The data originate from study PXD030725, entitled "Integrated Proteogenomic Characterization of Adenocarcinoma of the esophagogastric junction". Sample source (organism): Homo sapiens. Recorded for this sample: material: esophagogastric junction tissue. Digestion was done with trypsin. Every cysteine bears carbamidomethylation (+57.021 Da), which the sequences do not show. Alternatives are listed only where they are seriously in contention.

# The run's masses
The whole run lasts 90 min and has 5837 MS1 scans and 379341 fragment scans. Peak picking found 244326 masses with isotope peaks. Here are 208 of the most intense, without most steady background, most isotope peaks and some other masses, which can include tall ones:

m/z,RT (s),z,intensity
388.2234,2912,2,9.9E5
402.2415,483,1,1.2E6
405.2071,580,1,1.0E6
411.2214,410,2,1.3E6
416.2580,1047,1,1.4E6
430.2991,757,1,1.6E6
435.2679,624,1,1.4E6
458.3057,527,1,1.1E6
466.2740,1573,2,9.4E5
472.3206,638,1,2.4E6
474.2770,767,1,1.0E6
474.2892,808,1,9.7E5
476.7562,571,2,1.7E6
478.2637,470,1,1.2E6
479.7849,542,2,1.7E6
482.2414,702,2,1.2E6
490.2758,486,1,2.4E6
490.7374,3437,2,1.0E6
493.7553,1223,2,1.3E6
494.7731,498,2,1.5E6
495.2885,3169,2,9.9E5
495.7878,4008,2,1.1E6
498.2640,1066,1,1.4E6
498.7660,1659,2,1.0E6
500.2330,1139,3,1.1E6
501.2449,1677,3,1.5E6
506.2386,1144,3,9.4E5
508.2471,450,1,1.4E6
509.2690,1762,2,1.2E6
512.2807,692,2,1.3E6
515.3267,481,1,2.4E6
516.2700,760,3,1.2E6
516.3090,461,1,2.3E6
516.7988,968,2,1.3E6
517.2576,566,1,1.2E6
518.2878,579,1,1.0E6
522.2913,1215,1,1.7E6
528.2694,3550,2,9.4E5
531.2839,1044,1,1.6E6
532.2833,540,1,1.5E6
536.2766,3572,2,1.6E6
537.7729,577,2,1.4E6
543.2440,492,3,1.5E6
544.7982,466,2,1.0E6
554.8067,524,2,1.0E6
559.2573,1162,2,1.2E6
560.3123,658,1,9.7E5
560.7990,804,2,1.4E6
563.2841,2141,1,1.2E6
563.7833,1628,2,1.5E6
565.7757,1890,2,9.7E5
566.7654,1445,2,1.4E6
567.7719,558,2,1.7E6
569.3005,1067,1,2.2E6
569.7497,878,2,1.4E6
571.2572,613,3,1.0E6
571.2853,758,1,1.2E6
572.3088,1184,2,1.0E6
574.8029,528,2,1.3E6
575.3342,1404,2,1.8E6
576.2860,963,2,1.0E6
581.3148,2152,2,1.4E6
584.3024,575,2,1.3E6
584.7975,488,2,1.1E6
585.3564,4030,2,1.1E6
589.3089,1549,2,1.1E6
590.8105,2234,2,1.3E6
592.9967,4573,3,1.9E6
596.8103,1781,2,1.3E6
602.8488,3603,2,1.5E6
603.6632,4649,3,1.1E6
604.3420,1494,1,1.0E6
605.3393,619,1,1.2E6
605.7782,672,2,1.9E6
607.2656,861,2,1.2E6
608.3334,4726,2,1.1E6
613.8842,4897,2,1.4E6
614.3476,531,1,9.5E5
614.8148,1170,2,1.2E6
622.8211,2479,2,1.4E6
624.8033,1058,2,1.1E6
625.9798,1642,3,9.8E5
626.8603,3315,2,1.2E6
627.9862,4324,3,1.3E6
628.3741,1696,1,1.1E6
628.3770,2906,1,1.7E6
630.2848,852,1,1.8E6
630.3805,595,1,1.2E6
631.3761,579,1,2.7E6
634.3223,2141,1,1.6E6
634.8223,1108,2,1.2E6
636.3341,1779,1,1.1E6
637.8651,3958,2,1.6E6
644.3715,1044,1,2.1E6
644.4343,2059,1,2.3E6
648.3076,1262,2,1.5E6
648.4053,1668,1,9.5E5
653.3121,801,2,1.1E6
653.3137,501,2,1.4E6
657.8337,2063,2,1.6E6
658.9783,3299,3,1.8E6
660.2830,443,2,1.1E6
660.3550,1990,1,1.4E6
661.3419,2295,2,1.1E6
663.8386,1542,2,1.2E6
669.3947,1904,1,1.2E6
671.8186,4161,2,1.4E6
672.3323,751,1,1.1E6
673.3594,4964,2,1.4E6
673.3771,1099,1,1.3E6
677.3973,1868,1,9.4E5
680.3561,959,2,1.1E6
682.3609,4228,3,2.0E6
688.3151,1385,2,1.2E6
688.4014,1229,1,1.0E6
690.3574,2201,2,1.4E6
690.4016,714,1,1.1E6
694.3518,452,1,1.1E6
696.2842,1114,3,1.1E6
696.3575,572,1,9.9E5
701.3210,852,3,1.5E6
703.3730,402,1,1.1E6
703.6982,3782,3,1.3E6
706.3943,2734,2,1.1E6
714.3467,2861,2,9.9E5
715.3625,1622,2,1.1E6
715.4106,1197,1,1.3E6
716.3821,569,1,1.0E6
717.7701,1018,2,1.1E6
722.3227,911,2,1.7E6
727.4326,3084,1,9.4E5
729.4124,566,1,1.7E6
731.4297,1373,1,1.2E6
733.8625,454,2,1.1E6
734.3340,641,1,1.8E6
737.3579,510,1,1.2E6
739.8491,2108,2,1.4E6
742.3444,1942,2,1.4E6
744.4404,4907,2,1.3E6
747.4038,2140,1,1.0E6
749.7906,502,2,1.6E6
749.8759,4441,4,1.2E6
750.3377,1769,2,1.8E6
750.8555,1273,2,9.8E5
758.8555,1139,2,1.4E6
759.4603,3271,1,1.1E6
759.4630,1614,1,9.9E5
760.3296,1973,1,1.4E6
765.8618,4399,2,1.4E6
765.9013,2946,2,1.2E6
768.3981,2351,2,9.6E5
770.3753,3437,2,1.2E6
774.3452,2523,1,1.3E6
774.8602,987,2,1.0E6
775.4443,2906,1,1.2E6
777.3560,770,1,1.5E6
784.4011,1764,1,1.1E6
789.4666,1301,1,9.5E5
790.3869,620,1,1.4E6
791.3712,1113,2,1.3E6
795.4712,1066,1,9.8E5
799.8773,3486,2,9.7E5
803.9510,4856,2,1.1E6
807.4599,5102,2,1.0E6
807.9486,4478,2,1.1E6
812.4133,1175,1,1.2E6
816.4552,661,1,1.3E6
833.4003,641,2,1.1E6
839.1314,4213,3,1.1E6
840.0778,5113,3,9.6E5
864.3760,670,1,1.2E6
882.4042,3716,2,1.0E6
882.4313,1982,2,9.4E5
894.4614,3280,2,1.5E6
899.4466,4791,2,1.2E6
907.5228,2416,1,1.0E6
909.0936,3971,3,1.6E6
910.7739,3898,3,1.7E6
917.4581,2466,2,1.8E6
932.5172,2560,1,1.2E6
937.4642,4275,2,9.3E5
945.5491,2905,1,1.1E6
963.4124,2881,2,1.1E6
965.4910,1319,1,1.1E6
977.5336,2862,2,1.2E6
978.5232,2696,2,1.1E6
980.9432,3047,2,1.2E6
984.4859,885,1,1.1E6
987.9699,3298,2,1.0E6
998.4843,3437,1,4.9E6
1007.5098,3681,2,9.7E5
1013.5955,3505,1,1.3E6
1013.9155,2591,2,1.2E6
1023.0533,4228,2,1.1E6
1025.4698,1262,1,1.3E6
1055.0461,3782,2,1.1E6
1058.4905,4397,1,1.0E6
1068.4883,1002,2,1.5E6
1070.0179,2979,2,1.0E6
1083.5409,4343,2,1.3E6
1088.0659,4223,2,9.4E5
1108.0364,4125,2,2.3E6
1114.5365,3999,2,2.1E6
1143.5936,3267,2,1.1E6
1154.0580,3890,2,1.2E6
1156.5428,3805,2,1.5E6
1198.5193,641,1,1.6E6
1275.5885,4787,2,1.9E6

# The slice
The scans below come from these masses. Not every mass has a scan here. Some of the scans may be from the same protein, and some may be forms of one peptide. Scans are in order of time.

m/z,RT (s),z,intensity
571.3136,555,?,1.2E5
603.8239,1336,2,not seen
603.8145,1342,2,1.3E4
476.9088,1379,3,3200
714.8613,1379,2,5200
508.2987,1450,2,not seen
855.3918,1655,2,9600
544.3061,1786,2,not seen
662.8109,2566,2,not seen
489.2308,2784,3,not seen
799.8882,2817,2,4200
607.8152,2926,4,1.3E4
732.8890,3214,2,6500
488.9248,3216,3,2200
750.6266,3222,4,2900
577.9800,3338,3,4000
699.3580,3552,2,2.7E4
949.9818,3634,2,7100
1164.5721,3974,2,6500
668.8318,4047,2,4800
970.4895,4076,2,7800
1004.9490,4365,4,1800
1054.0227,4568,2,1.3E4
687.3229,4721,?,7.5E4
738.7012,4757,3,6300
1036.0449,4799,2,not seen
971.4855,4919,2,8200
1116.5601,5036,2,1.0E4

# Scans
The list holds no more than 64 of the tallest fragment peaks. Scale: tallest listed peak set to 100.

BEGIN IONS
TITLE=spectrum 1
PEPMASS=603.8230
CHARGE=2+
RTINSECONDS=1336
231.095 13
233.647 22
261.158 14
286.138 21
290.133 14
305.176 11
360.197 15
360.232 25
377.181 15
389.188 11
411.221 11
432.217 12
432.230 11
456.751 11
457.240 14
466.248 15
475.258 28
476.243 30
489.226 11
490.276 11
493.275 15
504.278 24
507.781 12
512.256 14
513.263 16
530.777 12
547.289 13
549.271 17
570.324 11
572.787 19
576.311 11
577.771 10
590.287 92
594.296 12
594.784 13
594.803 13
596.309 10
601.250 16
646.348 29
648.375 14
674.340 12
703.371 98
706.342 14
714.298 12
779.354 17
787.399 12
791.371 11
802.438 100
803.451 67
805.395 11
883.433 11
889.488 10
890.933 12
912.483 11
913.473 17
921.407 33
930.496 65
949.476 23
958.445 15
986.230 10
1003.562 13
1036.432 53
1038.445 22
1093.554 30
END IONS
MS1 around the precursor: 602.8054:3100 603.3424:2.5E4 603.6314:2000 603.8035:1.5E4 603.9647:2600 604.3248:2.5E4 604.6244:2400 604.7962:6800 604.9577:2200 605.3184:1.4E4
Interpretation: LYQVLDDGKR
Confidence: 0.99
From: Nesprin-1 (SYNE1, Q8NF91)
Fragment assignments: 360.232 is y3, 456.751 is y8-H2O++, 457.240 is y8-NH3++, 475.258 is y4, 504.278 is b4, 547.289 is y9++, 590.287 is y5, 703.371 is y6, 802.438 is y7, 912.483 is y8-H2O, 913.473 is y8-NH3, 930.496 is y8, 1093.554 is y9

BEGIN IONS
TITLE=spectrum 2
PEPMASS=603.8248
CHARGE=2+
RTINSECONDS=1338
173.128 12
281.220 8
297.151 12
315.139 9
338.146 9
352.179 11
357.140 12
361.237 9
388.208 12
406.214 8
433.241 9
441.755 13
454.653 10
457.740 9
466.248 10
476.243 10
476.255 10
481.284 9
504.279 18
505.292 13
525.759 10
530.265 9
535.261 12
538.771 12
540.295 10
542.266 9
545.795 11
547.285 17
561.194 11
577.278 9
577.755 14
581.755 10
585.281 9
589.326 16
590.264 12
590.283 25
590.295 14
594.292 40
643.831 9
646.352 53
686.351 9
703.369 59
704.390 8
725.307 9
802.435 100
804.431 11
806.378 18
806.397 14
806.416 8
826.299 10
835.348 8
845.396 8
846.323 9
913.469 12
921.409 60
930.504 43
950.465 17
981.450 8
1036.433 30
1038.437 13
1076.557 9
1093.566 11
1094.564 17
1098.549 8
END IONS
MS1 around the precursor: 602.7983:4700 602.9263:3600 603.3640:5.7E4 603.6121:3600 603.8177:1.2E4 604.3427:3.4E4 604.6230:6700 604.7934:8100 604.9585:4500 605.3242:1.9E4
The same precursor as scan 1 and at about the same time. Shared peaks include scan 1's b4, y5, y6, y7, y8, y9 and y9++.
Interpretation: LYQVLDDGKR
Confidence: 0.99
From: Nesprin-1 (SYNE1, Q8NF91)
Fragment assignments: 504.279 is b4, 538.771 is y9-NH3++, 547.285 is y9++, 590.295 is y5, 686.351 is y6-NH3, 703.369 is y6, 802.435 is y7, 913.469 is y8-NH3, 930.504 is y8, 1076.557 is y9-NH3, 1093.566 is y9

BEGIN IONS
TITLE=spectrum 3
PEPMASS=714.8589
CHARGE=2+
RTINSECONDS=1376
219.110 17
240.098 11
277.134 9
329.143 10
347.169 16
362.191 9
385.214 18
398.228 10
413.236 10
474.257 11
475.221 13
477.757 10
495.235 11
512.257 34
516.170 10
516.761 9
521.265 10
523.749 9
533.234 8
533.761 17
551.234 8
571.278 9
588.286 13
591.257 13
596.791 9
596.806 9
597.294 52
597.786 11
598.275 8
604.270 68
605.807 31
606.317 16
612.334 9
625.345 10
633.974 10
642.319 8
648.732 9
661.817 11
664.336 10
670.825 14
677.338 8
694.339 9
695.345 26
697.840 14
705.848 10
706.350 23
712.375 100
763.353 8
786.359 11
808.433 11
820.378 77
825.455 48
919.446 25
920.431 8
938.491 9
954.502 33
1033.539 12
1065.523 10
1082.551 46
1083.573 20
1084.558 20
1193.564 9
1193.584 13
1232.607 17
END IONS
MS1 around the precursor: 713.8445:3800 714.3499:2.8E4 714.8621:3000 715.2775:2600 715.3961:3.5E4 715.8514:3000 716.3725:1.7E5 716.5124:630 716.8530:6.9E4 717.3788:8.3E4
Interpretation: AFQQEISLNHNK
Confidence: 0.99
From: Nesprin-1 (SYNE1, Q8NF91)
Fragment assignments: 219.110 is b2, 347.169 is b3, 413.236 is y7++, 475.221 is b4, 477.757 is y8++, 495.235 is y4-NH3, 512.257 is y4, 533.234 is internal-FQQE, 596.806 is y10-H2O++, 597.294 is y10-NH3++, 604.270 is b5, 605.807 is y10++, 625.345 is y5, 670.825 is y11-NH3++, 695.345 is y6-NH3, 705.848 is precursor-H2O++, 706.350 is precursor-NH3++, 712.375 is y6, 808.433 is y7-NH3, 825.455 is y7, 954.502 is y8, 1065.523 is y9-NH3, 1082.551 is y9, 1193.584 is y10-NH3

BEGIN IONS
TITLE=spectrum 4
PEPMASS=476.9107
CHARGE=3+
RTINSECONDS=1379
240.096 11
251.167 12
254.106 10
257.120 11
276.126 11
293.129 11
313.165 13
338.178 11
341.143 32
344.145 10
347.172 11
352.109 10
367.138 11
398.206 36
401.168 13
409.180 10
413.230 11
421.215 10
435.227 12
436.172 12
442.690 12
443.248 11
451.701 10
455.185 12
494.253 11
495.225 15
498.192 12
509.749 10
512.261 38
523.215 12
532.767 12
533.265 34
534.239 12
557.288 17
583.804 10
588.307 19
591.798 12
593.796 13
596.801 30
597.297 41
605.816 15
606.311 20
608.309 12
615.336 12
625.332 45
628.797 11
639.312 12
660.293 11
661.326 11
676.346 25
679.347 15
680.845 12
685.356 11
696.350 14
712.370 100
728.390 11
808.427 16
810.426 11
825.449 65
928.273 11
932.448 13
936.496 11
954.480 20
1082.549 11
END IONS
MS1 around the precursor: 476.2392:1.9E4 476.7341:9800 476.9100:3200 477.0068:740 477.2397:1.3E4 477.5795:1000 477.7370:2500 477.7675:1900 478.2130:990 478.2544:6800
Same neutral mass as scan 3, in a different charge state and at about the same time. Shared peaks include scan 3's y4, y5, y6, y7, y7++, y8, y9 and y10++.
Interpretation: AFQQEISLNHNK
Confidence: 0.99
From: Nesprin-1 (SYNE1, Q8NF91)
Fragment assignments: 347.172 is b3, 398.206 is y3, 413.230 is y7++, 443.248 is internal-EISL, 495.225 is y4-NH3, 512.261 is y4, 532.767 is y9-H2O++, 533.265 is y9-NH3++, 596.801 is y10-H2O++, 597.297 is y10-NH3++, 605.816 is y10++, 608.309 is y5-NH3, 625.332 is y5, 679.347 is y11++, 712.370 is y6, 808.427 is y7-NH3, 825.449 is y7, 936.496 is y8-H2O, 954.480 is y8, 1082.549 is y9

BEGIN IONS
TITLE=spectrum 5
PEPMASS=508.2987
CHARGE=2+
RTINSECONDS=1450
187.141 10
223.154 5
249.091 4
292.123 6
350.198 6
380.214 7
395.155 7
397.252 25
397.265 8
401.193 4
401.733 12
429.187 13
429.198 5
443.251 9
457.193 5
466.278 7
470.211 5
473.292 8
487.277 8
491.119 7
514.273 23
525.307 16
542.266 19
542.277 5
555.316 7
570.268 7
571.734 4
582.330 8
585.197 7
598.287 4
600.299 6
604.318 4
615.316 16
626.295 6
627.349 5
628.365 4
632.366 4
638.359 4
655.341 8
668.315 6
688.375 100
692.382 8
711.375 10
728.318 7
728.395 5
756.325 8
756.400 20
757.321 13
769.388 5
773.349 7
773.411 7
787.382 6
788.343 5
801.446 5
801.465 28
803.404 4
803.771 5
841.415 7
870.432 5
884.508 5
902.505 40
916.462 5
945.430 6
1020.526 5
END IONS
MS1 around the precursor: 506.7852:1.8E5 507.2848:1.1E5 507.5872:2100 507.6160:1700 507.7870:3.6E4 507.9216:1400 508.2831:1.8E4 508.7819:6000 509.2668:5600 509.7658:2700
Interpretation: ITLYQHLK
Confidence: 0.99
From: Nesprin-1 (SYNE1, Q8NF91)
Fragment assignments: 187.141 is a2, 397.252 is y3, 429.187 is internal-YQH, 443.251 is y7-NH3++, 525.307 is y4, 542.266 is internal-LYQH, 688.375 is y5, 756.400 is b6, 801.465 is y6, 884.508 is y7-H2O, 902.505 is y7

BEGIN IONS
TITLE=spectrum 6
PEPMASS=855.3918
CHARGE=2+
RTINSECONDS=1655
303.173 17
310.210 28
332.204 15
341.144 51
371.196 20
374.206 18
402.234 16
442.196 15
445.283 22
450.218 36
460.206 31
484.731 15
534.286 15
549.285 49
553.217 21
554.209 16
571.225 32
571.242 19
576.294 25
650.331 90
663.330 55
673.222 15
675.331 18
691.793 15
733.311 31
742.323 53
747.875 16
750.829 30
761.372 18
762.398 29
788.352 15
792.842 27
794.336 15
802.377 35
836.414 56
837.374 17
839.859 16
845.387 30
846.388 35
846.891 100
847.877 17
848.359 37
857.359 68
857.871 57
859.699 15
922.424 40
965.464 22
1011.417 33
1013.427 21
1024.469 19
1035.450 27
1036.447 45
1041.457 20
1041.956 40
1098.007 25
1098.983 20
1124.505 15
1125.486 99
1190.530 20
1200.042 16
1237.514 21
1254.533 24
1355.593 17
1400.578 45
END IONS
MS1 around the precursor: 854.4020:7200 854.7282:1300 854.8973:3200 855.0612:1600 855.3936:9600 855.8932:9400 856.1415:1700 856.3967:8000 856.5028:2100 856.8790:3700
Interpretation: PIVYDSCNSEEIQR
Confidence: 0.70
From: Nesprin-1 (SYNE1, Q8NF91), if the peptide is right
Fragment assignments: 303.173 is y2, 310.210 is b3, 675.331 is b6, 691.793 is y11-H2O++, 761.372 is y6, 846.388 is precursor-H2O++, 846.891 is precursor-NH3++, 1035.450 is y8, 1036.447 is b9, 1237.514 is y10, 1400.578 is y11

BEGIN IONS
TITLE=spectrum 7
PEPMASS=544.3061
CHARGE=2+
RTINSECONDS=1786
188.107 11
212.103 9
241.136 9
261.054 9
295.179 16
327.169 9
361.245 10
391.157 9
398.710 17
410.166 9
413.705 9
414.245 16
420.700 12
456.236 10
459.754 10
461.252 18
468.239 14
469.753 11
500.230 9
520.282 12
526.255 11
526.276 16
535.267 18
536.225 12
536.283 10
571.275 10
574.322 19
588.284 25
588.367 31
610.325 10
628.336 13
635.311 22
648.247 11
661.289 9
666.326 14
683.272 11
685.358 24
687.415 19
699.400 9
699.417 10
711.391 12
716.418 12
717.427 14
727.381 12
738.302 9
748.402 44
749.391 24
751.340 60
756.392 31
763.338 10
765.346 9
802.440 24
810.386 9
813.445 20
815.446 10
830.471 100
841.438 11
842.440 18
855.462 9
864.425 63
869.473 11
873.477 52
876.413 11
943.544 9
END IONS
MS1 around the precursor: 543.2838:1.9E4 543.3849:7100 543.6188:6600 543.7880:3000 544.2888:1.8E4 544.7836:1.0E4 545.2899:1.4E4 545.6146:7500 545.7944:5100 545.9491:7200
Interpretation: SGLNQNLTLK
Confidence: 0.99
From: Nesprin-1 (SYNE1, Q8NF91)
Fragment assignments: 361.245 is y3, 588.367 is y5, 699.400 is y6-NH3, 716.418 is y6, 727.381 is b7, 813.445 is y7-NH3, 830.471 is y7, 943.544 is y8

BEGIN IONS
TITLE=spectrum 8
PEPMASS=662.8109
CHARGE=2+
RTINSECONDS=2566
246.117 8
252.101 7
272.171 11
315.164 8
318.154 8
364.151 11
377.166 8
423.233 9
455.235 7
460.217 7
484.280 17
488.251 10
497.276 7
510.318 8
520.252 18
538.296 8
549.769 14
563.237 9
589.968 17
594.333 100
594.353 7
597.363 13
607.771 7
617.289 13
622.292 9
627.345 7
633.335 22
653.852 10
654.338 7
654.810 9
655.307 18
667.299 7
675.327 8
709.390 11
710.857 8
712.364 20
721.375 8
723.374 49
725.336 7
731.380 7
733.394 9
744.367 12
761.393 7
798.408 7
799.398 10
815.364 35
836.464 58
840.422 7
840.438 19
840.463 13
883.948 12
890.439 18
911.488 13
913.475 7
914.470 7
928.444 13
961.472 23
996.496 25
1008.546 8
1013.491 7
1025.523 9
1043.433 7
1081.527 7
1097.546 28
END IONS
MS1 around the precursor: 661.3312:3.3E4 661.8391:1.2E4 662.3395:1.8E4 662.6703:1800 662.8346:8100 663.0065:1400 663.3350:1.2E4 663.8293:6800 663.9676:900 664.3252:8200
Interpretation: TDFAEQLGAMNK
Confidence: 0.90
From: Nesprin-1 (SYNE1, Q8NF91)
Fragment assignments: 364.151 is b3, 520.252 is y5, 633.335 is y6, 744.367 is y7-NH3, 761.393 is y7, 890.439 is y8, 961.472 is y9
Probably mixed in: LLTCIEPPQPR, 2+, precursor 662.35. Ions: 272.171 is y2, 488.251 is b4, 594.333 is y5, 723.374 is y6, 836.464 is y7

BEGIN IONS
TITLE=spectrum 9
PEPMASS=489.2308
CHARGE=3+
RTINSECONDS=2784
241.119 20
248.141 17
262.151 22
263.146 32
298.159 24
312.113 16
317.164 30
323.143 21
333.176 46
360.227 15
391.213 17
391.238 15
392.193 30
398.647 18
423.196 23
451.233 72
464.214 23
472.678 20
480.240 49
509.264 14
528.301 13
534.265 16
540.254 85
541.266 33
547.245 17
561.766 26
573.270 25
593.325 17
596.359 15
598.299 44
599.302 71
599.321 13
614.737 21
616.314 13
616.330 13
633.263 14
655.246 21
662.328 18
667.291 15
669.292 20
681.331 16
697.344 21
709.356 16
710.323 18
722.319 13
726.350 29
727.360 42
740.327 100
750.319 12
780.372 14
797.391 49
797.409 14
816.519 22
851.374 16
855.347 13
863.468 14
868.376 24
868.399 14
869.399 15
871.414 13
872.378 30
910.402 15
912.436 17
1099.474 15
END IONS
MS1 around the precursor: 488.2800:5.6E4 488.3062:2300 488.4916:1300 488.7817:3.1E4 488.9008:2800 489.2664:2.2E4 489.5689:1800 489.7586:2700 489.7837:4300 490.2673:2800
Interpretation: AHELFQAEMFSR
Confidence: 0.99
From: Nesprin-1 (SYNE1, Q8NF91)
Fragment assignments: 262.151 is y2, 391.213 is y3-H2O, 392.193 is y3-NH3, 451.233 is b4, 540.254 is y4, 598.299 is b5, 669.292 is y5, 722.319 is y6-H2O, 726.350 is b6, 740.327 is y6, 780.372 is b7-NH3, 797.391 is b7, 851.374 is y7-NH3, 868.399 is y7

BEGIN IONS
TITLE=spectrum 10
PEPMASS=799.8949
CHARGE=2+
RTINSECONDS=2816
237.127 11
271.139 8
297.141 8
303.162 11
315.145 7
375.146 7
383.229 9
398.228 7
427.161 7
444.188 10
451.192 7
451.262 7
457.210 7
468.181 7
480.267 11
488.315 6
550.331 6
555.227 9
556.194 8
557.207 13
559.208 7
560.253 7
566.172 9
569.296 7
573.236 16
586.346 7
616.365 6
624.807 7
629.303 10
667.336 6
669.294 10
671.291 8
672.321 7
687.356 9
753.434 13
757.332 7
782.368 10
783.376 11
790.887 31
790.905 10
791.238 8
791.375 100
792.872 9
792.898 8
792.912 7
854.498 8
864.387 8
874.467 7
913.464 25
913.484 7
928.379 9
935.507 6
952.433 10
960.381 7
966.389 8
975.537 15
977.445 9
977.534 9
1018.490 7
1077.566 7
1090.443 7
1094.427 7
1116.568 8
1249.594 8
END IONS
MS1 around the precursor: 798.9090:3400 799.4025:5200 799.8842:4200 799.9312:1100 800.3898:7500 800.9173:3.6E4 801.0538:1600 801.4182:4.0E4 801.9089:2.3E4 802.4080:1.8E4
Interpretation: QWEELCHQLSLR
Confidence: 0.99
From: Nesprin-1 (SYNE1, Q8NF91)
Fragment assignments: 315.145 is b2, 427.161 is b3-NH3, 444.188 is b3, 488.315 is y4, 555.227 is b4-H2O, 556.194 is b4-NH3, 569.296 is y9-H2O++, 573.236 is b4, 669.294 is b5-NH3, 753.434 is y6, 790.887 is precursor-H2O++, 791.375 is precursor-NH3++, 913.464 is y7, 966.389 is b7-NH3, 1094.427 is b8-NH3

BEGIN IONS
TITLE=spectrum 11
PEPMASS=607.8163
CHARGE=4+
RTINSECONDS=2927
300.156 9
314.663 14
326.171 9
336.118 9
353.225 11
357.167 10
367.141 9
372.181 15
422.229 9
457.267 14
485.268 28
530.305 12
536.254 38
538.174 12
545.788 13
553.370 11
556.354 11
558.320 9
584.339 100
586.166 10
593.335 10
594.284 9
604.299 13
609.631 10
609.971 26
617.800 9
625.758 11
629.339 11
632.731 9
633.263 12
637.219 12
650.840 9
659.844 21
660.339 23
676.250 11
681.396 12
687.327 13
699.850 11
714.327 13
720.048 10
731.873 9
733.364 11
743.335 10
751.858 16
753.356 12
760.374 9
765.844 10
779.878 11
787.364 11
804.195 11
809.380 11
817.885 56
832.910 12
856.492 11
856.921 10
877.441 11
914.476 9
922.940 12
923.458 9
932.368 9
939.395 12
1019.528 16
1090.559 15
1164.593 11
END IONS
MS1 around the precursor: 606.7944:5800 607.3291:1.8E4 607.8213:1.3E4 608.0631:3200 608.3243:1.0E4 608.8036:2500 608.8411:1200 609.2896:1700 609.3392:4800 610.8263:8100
Interpretation: KNEIVPIDSNLDAEILQDHHK
Confidence: 0.99
From: Nesprin-1 (SYNE1, Q8NF91)
Fragment assignments: 300.156 is internal-LDA, 326.171 is internal-PID, 372.181 is b3, 485.268 is b4, 536.254 is y4, 545.788 is y9++, 584.339 is b5, 594.284 is y10-H2O++, 650.840 is y11-H2O++, 659.844 is y11++, 681.396 is b6, 751.858 is y13-NH3++, 760.374 is y13++, 809.380 is y14-NH3++, 817.885 is y14++, 1019.528 is y8, 1090.559 is y9

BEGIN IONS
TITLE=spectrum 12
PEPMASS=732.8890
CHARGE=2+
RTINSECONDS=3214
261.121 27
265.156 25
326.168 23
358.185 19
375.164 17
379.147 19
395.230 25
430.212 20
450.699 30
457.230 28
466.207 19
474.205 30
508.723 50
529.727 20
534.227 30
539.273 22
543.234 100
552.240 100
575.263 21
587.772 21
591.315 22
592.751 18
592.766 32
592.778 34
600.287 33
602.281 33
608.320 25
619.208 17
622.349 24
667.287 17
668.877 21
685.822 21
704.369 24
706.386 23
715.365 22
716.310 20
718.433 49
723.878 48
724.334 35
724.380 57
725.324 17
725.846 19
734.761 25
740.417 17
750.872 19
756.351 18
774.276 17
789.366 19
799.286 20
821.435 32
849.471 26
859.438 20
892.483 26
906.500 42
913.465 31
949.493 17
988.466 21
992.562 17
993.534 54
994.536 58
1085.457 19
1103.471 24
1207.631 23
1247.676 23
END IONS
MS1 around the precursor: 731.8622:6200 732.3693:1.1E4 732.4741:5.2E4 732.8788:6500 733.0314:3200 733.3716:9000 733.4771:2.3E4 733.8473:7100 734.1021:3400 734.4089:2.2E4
Interpretation: KEDVSSIVMSTLR
Confidence: 0.90
From: Nesprin-1 (SYNE1, Q8NF91)
Fragment assignments: 706.386 is y6, 723.878 is precursor-H2O++, 724.380 is precursor-NH3++, 906.500 is y8, 993.534 is y9, 994.536 is y9 13C, 1207.631 is y11

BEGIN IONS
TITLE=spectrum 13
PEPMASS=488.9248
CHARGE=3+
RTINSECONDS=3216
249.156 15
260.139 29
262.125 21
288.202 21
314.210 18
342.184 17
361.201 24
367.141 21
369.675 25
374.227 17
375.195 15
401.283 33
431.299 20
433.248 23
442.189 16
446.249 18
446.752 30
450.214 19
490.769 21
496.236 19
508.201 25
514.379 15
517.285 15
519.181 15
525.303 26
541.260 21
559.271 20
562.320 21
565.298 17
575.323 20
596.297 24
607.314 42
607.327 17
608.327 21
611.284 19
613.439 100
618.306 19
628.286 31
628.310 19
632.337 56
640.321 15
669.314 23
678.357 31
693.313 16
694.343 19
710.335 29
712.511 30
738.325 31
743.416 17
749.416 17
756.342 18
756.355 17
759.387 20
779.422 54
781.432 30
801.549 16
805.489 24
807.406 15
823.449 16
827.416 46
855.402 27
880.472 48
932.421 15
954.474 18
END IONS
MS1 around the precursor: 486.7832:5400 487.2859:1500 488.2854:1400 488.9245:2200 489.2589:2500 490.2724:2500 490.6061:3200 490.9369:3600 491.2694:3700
Interpretation: KEDVSSIVMSTLR
Confidence: 0.90
From: Nesprin-1 (SYNE1, Q8NF91)
Fragment assignments: 288.202 is y2, 541.260 is b5-H2O, 559.271 is b5, 607.327 is y5, 628.286 is b6-H2O, 759.387 is b7

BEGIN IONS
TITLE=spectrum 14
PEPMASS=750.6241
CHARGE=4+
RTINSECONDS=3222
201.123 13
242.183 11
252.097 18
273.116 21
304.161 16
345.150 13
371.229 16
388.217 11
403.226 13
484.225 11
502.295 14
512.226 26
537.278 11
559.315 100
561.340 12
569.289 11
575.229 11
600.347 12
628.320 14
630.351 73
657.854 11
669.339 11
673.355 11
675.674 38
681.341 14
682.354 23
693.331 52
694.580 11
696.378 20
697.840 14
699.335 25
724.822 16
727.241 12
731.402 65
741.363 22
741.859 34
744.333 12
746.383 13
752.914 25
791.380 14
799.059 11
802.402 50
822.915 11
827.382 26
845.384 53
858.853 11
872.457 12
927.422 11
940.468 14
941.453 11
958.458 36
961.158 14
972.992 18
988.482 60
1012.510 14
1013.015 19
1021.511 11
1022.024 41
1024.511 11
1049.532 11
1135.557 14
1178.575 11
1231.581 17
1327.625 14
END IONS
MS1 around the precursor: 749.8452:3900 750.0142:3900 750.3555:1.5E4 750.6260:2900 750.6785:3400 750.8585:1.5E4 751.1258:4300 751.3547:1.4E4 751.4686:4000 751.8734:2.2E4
Interpretation: LKEEEESLPGFVNLHSTETQTAGVIDR
Confidence: 0.90
From: Nesprin-1 (SYNE1, Q8NF91)
Fragment assignments: 201.123 is internal-SL, 242.183 is b2, 273.116 is y2-NH3, 304.161 is internal-GFV, 371.229 is b3, 403.226 is y3, 502.295 is y4, 559.315 is y5, 630.351 is y6, 681.341 is y19+++, 699.335 is y13-NH3++, 731.402 is y7, 827.382 is b7-H2O, 845.384 is b7, 940.468 is b8-H2O, 941.453 is b8-NH3, 958.458 is b8, 972.992 is y18++, 1012.510 is y19-H2O++, 1013.015 is y19-NH3++, 1021.511 is y19++

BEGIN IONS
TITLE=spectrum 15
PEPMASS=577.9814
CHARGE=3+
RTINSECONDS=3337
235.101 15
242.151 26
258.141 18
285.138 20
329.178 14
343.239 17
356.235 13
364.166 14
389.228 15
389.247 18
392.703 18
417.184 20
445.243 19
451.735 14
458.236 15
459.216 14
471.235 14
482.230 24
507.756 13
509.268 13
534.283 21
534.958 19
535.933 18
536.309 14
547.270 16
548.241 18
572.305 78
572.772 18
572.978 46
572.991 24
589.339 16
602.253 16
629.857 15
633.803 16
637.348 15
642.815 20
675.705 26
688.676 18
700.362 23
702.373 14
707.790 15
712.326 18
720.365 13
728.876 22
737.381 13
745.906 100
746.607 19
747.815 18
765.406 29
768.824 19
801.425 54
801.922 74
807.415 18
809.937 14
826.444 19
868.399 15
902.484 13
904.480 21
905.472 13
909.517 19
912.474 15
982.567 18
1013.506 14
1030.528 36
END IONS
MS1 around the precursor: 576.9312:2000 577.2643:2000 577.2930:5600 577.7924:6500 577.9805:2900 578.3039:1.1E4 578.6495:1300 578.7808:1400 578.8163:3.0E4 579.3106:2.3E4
Interpretation: LQSFLLQHQTFLEK
Confidence: 0.99
From: Nesprin-1 (SYNE1, Q8NF91)
Fragment assignments: 242.151 is b2, 258.141 is y2-H2O, 329.178 is b3, 389.247 is y3, 451.735 is y7++, 458.236 is b4-H2O, 459.216 is b4-NH3, 536.309 is y4, 572.305 is y9++, 589.339 is b5, 637.348 is y5, 737.381 is y12-NH3++, 745.906 is y12++, 765.406 is y6, 801.425 is y13-NH3++, 801.922 is y13-NH3++ 13C, 809.937 is y13++, 902.484 is y7, 1013.506 is y8-NH3, 1030.528 is y8

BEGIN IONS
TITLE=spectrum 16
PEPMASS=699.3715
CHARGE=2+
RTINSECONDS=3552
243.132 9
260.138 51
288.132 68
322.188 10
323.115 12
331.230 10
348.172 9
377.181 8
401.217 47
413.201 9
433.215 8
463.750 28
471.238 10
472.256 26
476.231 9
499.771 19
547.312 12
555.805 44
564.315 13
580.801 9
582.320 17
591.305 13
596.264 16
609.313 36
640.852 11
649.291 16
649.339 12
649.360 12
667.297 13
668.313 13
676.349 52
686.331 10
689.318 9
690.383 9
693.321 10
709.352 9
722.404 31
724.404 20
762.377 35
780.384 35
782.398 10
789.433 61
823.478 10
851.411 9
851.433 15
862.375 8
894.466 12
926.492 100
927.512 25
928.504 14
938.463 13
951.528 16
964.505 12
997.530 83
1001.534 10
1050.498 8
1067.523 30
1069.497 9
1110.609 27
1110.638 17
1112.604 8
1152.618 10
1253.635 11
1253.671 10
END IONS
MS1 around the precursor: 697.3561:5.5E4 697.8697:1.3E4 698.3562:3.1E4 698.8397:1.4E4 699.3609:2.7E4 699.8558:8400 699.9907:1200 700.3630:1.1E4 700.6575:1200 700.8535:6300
Interpretation: TWLAHIESELAK
Confidence: 0.99
From: Nesprin-1 (SYNE1, Q8NF91)
Fragment assignments: 243.132 is internal-IE, 260.138 is a2, 288.132 is b2, 322.188 is internal-LAH, 331.230 is y3, 401.217 is b3, 463.750 is y8++, 472.256 is b4, 547.312 is y5, 555.805 is y10++, 591.305 is b5-H2O, 609.313 is b5, 676.349 is y6, 690.383 is precursor-H2O++, 722.404 is b6, 789.433 is y7, 851.433 is b7, 926.492 is y8, 938.463 is b8, 997.530 is y9, 1067.523 is b9, 1110.609 is y10

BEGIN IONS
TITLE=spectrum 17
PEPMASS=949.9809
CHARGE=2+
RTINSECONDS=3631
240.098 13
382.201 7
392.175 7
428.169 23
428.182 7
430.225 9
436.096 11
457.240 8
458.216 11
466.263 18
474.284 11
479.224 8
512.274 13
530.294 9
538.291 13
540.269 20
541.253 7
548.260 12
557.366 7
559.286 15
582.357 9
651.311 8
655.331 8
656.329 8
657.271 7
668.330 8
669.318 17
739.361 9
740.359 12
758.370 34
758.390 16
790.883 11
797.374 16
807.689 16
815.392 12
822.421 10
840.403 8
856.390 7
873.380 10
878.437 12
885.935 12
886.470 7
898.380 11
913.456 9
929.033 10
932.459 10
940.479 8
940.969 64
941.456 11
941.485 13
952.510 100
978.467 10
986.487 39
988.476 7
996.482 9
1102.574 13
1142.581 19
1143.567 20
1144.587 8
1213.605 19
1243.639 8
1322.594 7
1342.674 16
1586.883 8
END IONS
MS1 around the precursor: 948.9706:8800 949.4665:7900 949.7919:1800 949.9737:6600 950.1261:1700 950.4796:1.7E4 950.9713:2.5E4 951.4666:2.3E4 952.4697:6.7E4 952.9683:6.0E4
Interpretation: QQTSLQAGVLDYETFAK
Confidence: 0.90
From: Nesprin-1 (SYNE1, Q8NF91)
Fragment assignments: 240.098 is b2-NH3, 428.182 is b4-NH3, 430.225 is internal-QTSL, 466.263 is y4, 540.269 is b5-H2O, 541.253 is b5-NH3, 668.330 is b6-H2O, 669.318 is b6-NH3, 739.361 is b7-H2O, 740.359 is b7-NH3, 758.370 is y6, 797.374 is b8-NH3, 885.935 is y16++, 913.456 is b9, 940.969 is precursor-H2O++, 941.456 is precursor-NH3++, 986.487 is y8, 1142.581 is y10, 1213.605 is y11

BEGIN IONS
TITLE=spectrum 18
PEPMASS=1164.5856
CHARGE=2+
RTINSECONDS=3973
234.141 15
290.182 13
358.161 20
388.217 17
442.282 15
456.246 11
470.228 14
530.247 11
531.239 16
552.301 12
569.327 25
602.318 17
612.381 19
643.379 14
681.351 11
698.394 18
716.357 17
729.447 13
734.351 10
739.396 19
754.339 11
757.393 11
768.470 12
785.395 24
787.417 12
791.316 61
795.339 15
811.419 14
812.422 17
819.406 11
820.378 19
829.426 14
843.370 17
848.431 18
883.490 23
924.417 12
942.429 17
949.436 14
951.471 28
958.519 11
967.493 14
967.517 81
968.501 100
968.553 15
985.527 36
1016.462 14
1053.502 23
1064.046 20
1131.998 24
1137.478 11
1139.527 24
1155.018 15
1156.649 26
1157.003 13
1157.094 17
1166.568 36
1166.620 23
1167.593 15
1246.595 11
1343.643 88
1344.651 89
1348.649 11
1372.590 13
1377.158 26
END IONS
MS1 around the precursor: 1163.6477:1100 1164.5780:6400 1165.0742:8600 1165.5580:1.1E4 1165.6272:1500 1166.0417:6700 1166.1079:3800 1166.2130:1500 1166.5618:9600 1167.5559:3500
Interpretation: QLEVVESSIPSVGLVEENEDR
Confidence: 0.90
From: Nesprin-1 (SYNE1, Q8NF91)
Fragment assignments: 358.161 is internal-VEE, 552.301 is b5-NH3, 569.327 is b5, 681.351 is b6-NH3, 785.395 is b7, 791.316 is y6, 967.517 is b9-H2O, 968.501 is b9-NH3, 985.527 is b9, 1246.595 is y11, 1343.643 is y12, 1344.651 is y12 13C

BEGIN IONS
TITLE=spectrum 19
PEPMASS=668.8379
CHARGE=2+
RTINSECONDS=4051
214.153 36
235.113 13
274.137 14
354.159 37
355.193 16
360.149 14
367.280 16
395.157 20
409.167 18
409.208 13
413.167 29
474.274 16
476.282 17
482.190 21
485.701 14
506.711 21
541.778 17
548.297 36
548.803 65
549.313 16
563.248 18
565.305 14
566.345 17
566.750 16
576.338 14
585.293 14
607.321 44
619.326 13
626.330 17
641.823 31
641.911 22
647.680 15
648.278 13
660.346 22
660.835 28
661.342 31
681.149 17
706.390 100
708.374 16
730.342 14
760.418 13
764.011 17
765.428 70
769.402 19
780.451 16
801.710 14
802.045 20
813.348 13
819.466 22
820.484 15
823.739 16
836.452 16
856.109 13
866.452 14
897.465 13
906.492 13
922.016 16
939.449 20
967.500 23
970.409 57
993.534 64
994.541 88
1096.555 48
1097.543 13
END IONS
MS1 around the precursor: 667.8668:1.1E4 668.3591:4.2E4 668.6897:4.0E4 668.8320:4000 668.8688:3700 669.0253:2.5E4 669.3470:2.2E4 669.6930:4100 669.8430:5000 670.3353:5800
Relative to scan 12, the neutral mass is about 128.10 Da lighter. Recurring here: that scan's y6, y8 and y9.
Interpretation: EDVSSIVMSTLR
Confidence: 0.99
From: Nesprin-1 (SYNE1, Q8NF91)
Fragment assignments: 413.167 is b4-H2O, 476.282 is y4, 607.321 is y5, 706.390 is y6, 819.466 is y7, 906.492 is y8, 993.534 is y9

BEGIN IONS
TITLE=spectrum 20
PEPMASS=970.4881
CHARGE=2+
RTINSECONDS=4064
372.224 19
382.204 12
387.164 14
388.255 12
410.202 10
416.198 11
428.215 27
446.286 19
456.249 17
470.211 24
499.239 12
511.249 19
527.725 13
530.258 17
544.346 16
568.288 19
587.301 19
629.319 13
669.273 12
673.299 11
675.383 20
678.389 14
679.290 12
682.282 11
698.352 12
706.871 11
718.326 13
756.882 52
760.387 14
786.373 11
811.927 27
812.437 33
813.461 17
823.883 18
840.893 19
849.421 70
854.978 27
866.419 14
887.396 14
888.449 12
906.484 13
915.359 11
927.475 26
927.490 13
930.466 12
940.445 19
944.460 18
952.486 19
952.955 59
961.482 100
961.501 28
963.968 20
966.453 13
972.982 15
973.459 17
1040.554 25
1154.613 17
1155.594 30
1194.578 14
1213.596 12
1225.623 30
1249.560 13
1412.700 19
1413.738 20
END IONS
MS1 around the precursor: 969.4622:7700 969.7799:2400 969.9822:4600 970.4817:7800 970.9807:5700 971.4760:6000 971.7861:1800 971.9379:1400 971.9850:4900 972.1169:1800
Interpretation: ELGQTWANLDHMVGQLK
Confidence: 0.99
From: Nesprin-1 (SYNE1, Q8NF91)
Fragment assignments: 388.255 is y3, 410.202 is b4-H2O, 416.198 is internal-MVGQ, 428.215 is b4, 511.249 is b5-H2O, 544.346 is y5, 675.383 is y6, 756.882 is y13++, 786.373 is b7, 812.437 is y7, 840.893 is b15++, 849.421 is y15++, 927.475 is y8, 961.482 is precursor-H2O++, 1040.554 is y9, 1154.613 is y10, 1225.623 is y11

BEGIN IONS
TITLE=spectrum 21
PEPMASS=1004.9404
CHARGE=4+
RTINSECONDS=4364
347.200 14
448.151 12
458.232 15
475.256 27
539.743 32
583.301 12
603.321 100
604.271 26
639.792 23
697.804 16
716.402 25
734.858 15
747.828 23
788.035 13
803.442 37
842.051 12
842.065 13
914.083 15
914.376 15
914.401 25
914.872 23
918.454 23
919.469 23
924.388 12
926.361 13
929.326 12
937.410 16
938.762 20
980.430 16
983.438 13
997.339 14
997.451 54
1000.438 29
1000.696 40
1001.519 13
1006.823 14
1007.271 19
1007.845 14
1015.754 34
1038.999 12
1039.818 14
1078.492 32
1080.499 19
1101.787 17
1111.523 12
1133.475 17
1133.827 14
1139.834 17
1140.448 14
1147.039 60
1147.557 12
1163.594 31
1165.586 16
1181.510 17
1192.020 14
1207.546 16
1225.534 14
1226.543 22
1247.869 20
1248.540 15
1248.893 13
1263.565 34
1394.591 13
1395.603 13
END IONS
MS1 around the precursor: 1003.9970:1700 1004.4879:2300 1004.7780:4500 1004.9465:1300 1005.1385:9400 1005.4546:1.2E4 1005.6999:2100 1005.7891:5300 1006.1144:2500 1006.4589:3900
Interpretation: HSTGVASVLNLCEVLLHDCDACATDAECDSIQQATR
Confidence: 0.90
From: Nesprin-1 (SYNE1, Q8NF91)
Fragment assignments: 347.200 is y3, 448.151 is internal-CATD, 458.232 is y4-NH3, 475.256 is y4, 539.743 is y9++, 603.321 is y5, 604.271 is y10++, 639.792 is y11++, 716.402 is y6, 747.828 is y13++, 803.442 is y7, 918.454 is y8, 937.410 is b26+++, 980.430 is b27+++, 1000.438 is precursor-H2O++++, 1000.696 is precursor-NH3++++, 1078.492 is y9, 1181.510 is b32+++, 1207.546 is y10, 1226.543 is b22++, 1247.869 is b34+++

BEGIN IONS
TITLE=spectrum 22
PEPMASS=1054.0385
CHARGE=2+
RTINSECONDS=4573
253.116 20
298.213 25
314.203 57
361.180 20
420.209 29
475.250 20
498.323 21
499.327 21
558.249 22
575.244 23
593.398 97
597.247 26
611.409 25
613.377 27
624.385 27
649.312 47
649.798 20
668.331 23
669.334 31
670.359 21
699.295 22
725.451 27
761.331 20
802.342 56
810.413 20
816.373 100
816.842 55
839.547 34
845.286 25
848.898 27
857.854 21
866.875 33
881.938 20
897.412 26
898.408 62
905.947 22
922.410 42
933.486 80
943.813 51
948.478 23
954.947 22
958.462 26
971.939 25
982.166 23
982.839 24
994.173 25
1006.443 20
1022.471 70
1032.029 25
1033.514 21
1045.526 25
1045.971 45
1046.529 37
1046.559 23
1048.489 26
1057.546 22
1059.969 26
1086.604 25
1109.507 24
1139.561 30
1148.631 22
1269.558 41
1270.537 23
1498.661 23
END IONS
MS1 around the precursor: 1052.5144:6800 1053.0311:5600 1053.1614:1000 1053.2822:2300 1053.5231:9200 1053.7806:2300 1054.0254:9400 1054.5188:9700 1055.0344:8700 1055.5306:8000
Interpretation: AIILSINLCSPEFTQADSK
Confidence: 0.99
From: Nesprin-1 (SYNE1, Q8NF91)
Fragment assignments: 298.213 is b3, 420.209 is y4, 498.323 is b5, 593.398 is b6-H2O, 611.409 is b6, 649.312 is y6, 725.451 is b7, 848.898 is y15++, 1022.471 is y9, 1045.526 is precursor-NH3++, 1109.507 is y10, 1269.558 is y11

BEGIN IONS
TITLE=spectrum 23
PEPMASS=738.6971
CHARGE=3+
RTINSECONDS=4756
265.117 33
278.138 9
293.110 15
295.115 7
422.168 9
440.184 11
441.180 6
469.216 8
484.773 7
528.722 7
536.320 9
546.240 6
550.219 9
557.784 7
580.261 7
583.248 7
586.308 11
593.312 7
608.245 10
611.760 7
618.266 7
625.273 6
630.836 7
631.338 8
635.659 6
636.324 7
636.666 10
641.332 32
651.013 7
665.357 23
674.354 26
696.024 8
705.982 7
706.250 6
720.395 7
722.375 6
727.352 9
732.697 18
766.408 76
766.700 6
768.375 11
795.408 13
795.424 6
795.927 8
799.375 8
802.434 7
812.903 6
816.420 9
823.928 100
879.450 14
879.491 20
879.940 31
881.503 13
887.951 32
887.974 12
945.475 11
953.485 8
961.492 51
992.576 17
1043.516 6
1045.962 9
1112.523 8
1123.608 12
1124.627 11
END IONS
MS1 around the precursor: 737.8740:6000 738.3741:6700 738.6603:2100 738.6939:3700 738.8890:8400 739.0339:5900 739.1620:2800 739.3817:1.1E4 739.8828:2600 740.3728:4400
Interpretation: EYFQGLESHMILTETLFR
Confidence: 0.99
From: Nesprin-1 (SYNE1, Q8NF91)
Fragment assignments: 265.117 is a2, 293.110 is b2, 422.168 is b3-H2O, 440.184 is b3, 536.320 is y4, 546.240 is b9++, 550.219 is b4-H2O, 611.760 is b10++, 630.836 is y10++, 631.338 is y10++ 13C, 641.332 is y16+++, 665.357 is y5, 674.354 is y11++, 732.697 is precursor-H2O+++, 766.408 is y6, 795.424 is y13++, 795.927 is y13++ 13C, 823.928 is y14++, 879.450 is y15-NH3++, 879.491 is y7, 887.951 is y15++, 961.492 is y16++, 992.576 is y8, 1123.608 is y9

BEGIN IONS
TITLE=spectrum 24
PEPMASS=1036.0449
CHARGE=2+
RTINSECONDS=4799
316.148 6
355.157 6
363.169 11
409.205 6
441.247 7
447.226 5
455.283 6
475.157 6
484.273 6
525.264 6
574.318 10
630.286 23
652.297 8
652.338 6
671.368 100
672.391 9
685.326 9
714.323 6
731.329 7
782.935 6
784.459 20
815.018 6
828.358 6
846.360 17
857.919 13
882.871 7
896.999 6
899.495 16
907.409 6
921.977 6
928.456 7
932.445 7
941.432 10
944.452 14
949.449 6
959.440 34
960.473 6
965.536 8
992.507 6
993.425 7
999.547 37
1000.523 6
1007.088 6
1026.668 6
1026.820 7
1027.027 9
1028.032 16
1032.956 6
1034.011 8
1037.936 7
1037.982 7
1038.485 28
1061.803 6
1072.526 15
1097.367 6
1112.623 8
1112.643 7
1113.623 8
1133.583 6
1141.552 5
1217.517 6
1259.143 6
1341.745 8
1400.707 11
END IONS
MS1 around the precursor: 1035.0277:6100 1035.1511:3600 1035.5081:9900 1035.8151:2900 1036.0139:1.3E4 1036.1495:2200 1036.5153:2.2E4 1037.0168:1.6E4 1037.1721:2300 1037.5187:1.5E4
Interpretation: IDSQWTDLLTNIPAVQEK
Confidence: 0.99
From: Nesprin-1 (SYNE1, Q8NF91)
Fragment assignments: 316.148 is b3, 525.264 is internal-PAVQE, 574.318 is y5, 630.286 is b5, 671.368 is y6, 731.329 is b6, 784.459 is y7, 828.358 is b7-H2O, 846.360 is b7, 921.977 is y16++, 941.432 is b8-H2O, 959.440 is b8, 999.547 is y9, 1027.027 is precursor-H2O++, 1072.526 is b9, 1112.623 is y10, 1113.623 is y10 13C, 1400.707 is b12

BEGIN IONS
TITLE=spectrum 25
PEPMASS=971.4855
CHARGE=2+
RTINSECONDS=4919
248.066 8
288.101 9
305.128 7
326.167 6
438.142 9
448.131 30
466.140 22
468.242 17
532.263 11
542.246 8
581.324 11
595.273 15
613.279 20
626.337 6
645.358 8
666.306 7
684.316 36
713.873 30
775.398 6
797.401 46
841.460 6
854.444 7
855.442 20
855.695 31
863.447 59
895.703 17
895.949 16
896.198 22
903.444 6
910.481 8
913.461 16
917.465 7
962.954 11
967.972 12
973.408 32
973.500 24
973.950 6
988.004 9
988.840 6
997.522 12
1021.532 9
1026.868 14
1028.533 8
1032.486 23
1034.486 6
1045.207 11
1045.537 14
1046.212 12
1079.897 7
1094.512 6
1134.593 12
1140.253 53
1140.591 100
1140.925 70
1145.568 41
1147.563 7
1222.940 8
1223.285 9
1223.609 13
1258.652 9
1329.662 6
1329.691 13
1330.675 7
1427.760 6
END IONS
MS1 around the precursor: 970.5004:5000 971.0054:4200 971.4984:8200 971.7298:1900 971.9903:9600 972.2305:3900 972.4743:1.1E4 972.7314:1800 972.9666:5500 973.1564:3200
Interpretation: SEPLDAAIIEEELDELR
Confidence: 0.99
From: Nesprin-1 (SYNE1, Q8NF91)
Fragment assignments: 468.242 is internal-PLDAA, 542.246 is b5, 595.273 is b6-H2O, 613.279 is b6, 645.358 is y5, 666.306 is b7-H2O, 684.316 is b7, 797.401 is b8, 854.444 is y15-H2O++, 863.447 is y15++, 903.444 is y7, 910.481 is b9, 1021.532 is b10-H2O, 1032.486 is y8, 1145.568 is y9, 1258.652 is y10, 1329.691 is y11

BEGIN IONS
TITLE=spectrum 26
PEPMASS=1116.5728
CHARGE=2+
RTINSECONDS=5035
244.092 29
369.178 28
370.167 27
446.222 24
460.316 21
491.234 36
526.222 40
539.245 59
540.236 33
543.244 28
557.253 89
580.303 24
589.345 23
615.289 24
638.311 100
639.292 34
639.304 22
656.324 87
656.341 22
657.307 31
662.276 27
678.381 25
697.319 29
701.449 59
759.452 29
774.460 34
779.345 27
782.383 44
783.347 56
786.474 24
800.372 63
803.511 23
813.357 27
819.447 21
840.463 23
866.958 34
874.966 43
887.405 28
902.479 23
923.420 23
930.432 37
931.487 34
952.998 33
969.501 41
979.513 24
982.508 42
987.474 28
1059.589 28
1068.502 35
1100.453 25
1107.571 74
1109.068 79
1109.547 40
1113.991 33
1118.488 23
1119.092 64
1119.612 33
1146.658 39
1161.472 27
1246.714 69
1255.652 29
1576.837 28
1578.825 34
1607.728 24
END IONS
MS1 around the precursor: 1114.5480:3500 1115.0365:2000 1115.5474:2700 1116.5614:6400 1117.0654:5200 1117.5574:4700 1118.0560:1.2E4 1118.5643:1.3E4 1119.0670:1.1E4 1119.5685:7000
Interpretation: ELENAVGSWTDDLTQLSLLK
Confidence: 0.90
From: Nesprin-1 (SYNE1, Q8NF91)
Fragment assignments: 460.316 is y4, 539.245 is b5-H2O, 540.236 is b5-NH3, 557.253 is b5, 638.311 is b6-H2O, 639.304 is b6-NH3, 656.324 is b6, 701.449 is y6, 782.383 is b8-H2O, 783.347 is b8-NH3, 800.372 is b8, 1107.571 is precursor-H2O++, 1246.714 is y11, 1576.837 is y14

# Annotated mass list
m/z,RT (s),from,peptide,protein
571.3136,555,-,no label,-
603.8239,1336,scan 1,LYQVLDDGKR,SYNE1
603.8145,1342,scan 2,LYQVLDDGKR,SYNE1
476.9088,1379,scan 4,AFQQEISLNHNK,SYNE1
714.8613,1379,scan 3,AFQQEISLNHNK,SYNE1
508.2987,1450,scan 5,ITLYQHLK,SYNE1
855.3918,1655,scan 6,PIVYDSCNSEEIQR (uncertain),"SYNE1, if the peptide is right"
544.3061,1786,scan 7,SGLNQNLTLK,SYNE1
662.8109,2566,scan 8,TDFAEQLGAMNK,SYNE1
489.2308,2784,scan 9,AHELFQAEMFSR,SYNE1
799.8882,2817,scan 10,QWEELCHQLSLR,SYNE1
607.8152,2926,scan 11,KNEIVPIDSNLDAEILQDHHK,SYNE1
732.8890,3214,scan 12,KEDVSSIVMSTLR,SYNE1
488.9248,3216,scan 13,KEDVSSIVMSTLR,SYNE1
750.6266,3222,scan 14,LKEEEESLPGFVNLHSTETQTAGVIDR,SYNE1
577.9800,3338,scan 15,LQSFLLQHQTFLEK,SYNE1
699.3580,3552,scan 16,TWLAHIESELAK,SYNE1
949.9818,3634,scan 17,QQTSLQAGVLDYETFAK,SYNE1
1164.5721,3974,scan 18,QLEVVESSIPSVGLVEENEDR,SYNE1
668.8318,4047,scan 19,EDVSSIVMSTLR,SYNE1
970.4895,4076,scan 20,ELGQTWANLDHMVGQLK,SYNE1
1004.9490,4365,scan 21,HSTGVASVLNLCEVLLHDCDACATDAECDSIQQATR,SYNE1
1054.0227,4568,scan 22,AIILSINLCSPEFTQADSK,SYNE1
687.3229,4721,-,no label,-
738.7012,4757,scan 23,EYFQGLESHMILTETLFR,SYNE1
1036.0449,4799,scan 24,IDSQWTDLLTNIPAVQEK,SYNE1
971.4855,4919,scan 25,SEPLDAAIIEEELDELR,SYNE1
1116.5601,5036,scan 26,ELENAVGSWTDDLTQLSLLK,SYNE1

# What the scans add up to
- Scans 1, 2, 3, 4, 5, 7, 8, 9, 10, 11, 12, 13, 14, 15, 16, 17, 18, 19, 20, 21, 22, 23, 24, 25 and 26: 22 peptides of Nesprin-1 (SYNE1, Q8NF91). These scans cover residues 6579-6588, 6632-6649, 6704-6724, 6729-6736, 6746-6755, 6884-6901, 6990-7001, 7093-7122, 7343-7359, 7451-7464, 7496-7507, 7716-7735, 7760-7771, 7899-7910, 7939-7974, 8151-8162, 8177-8193, 8394-8420, 8497-8515 and 8573-8593 of its 8797 residues. Scan 6 may belong here too.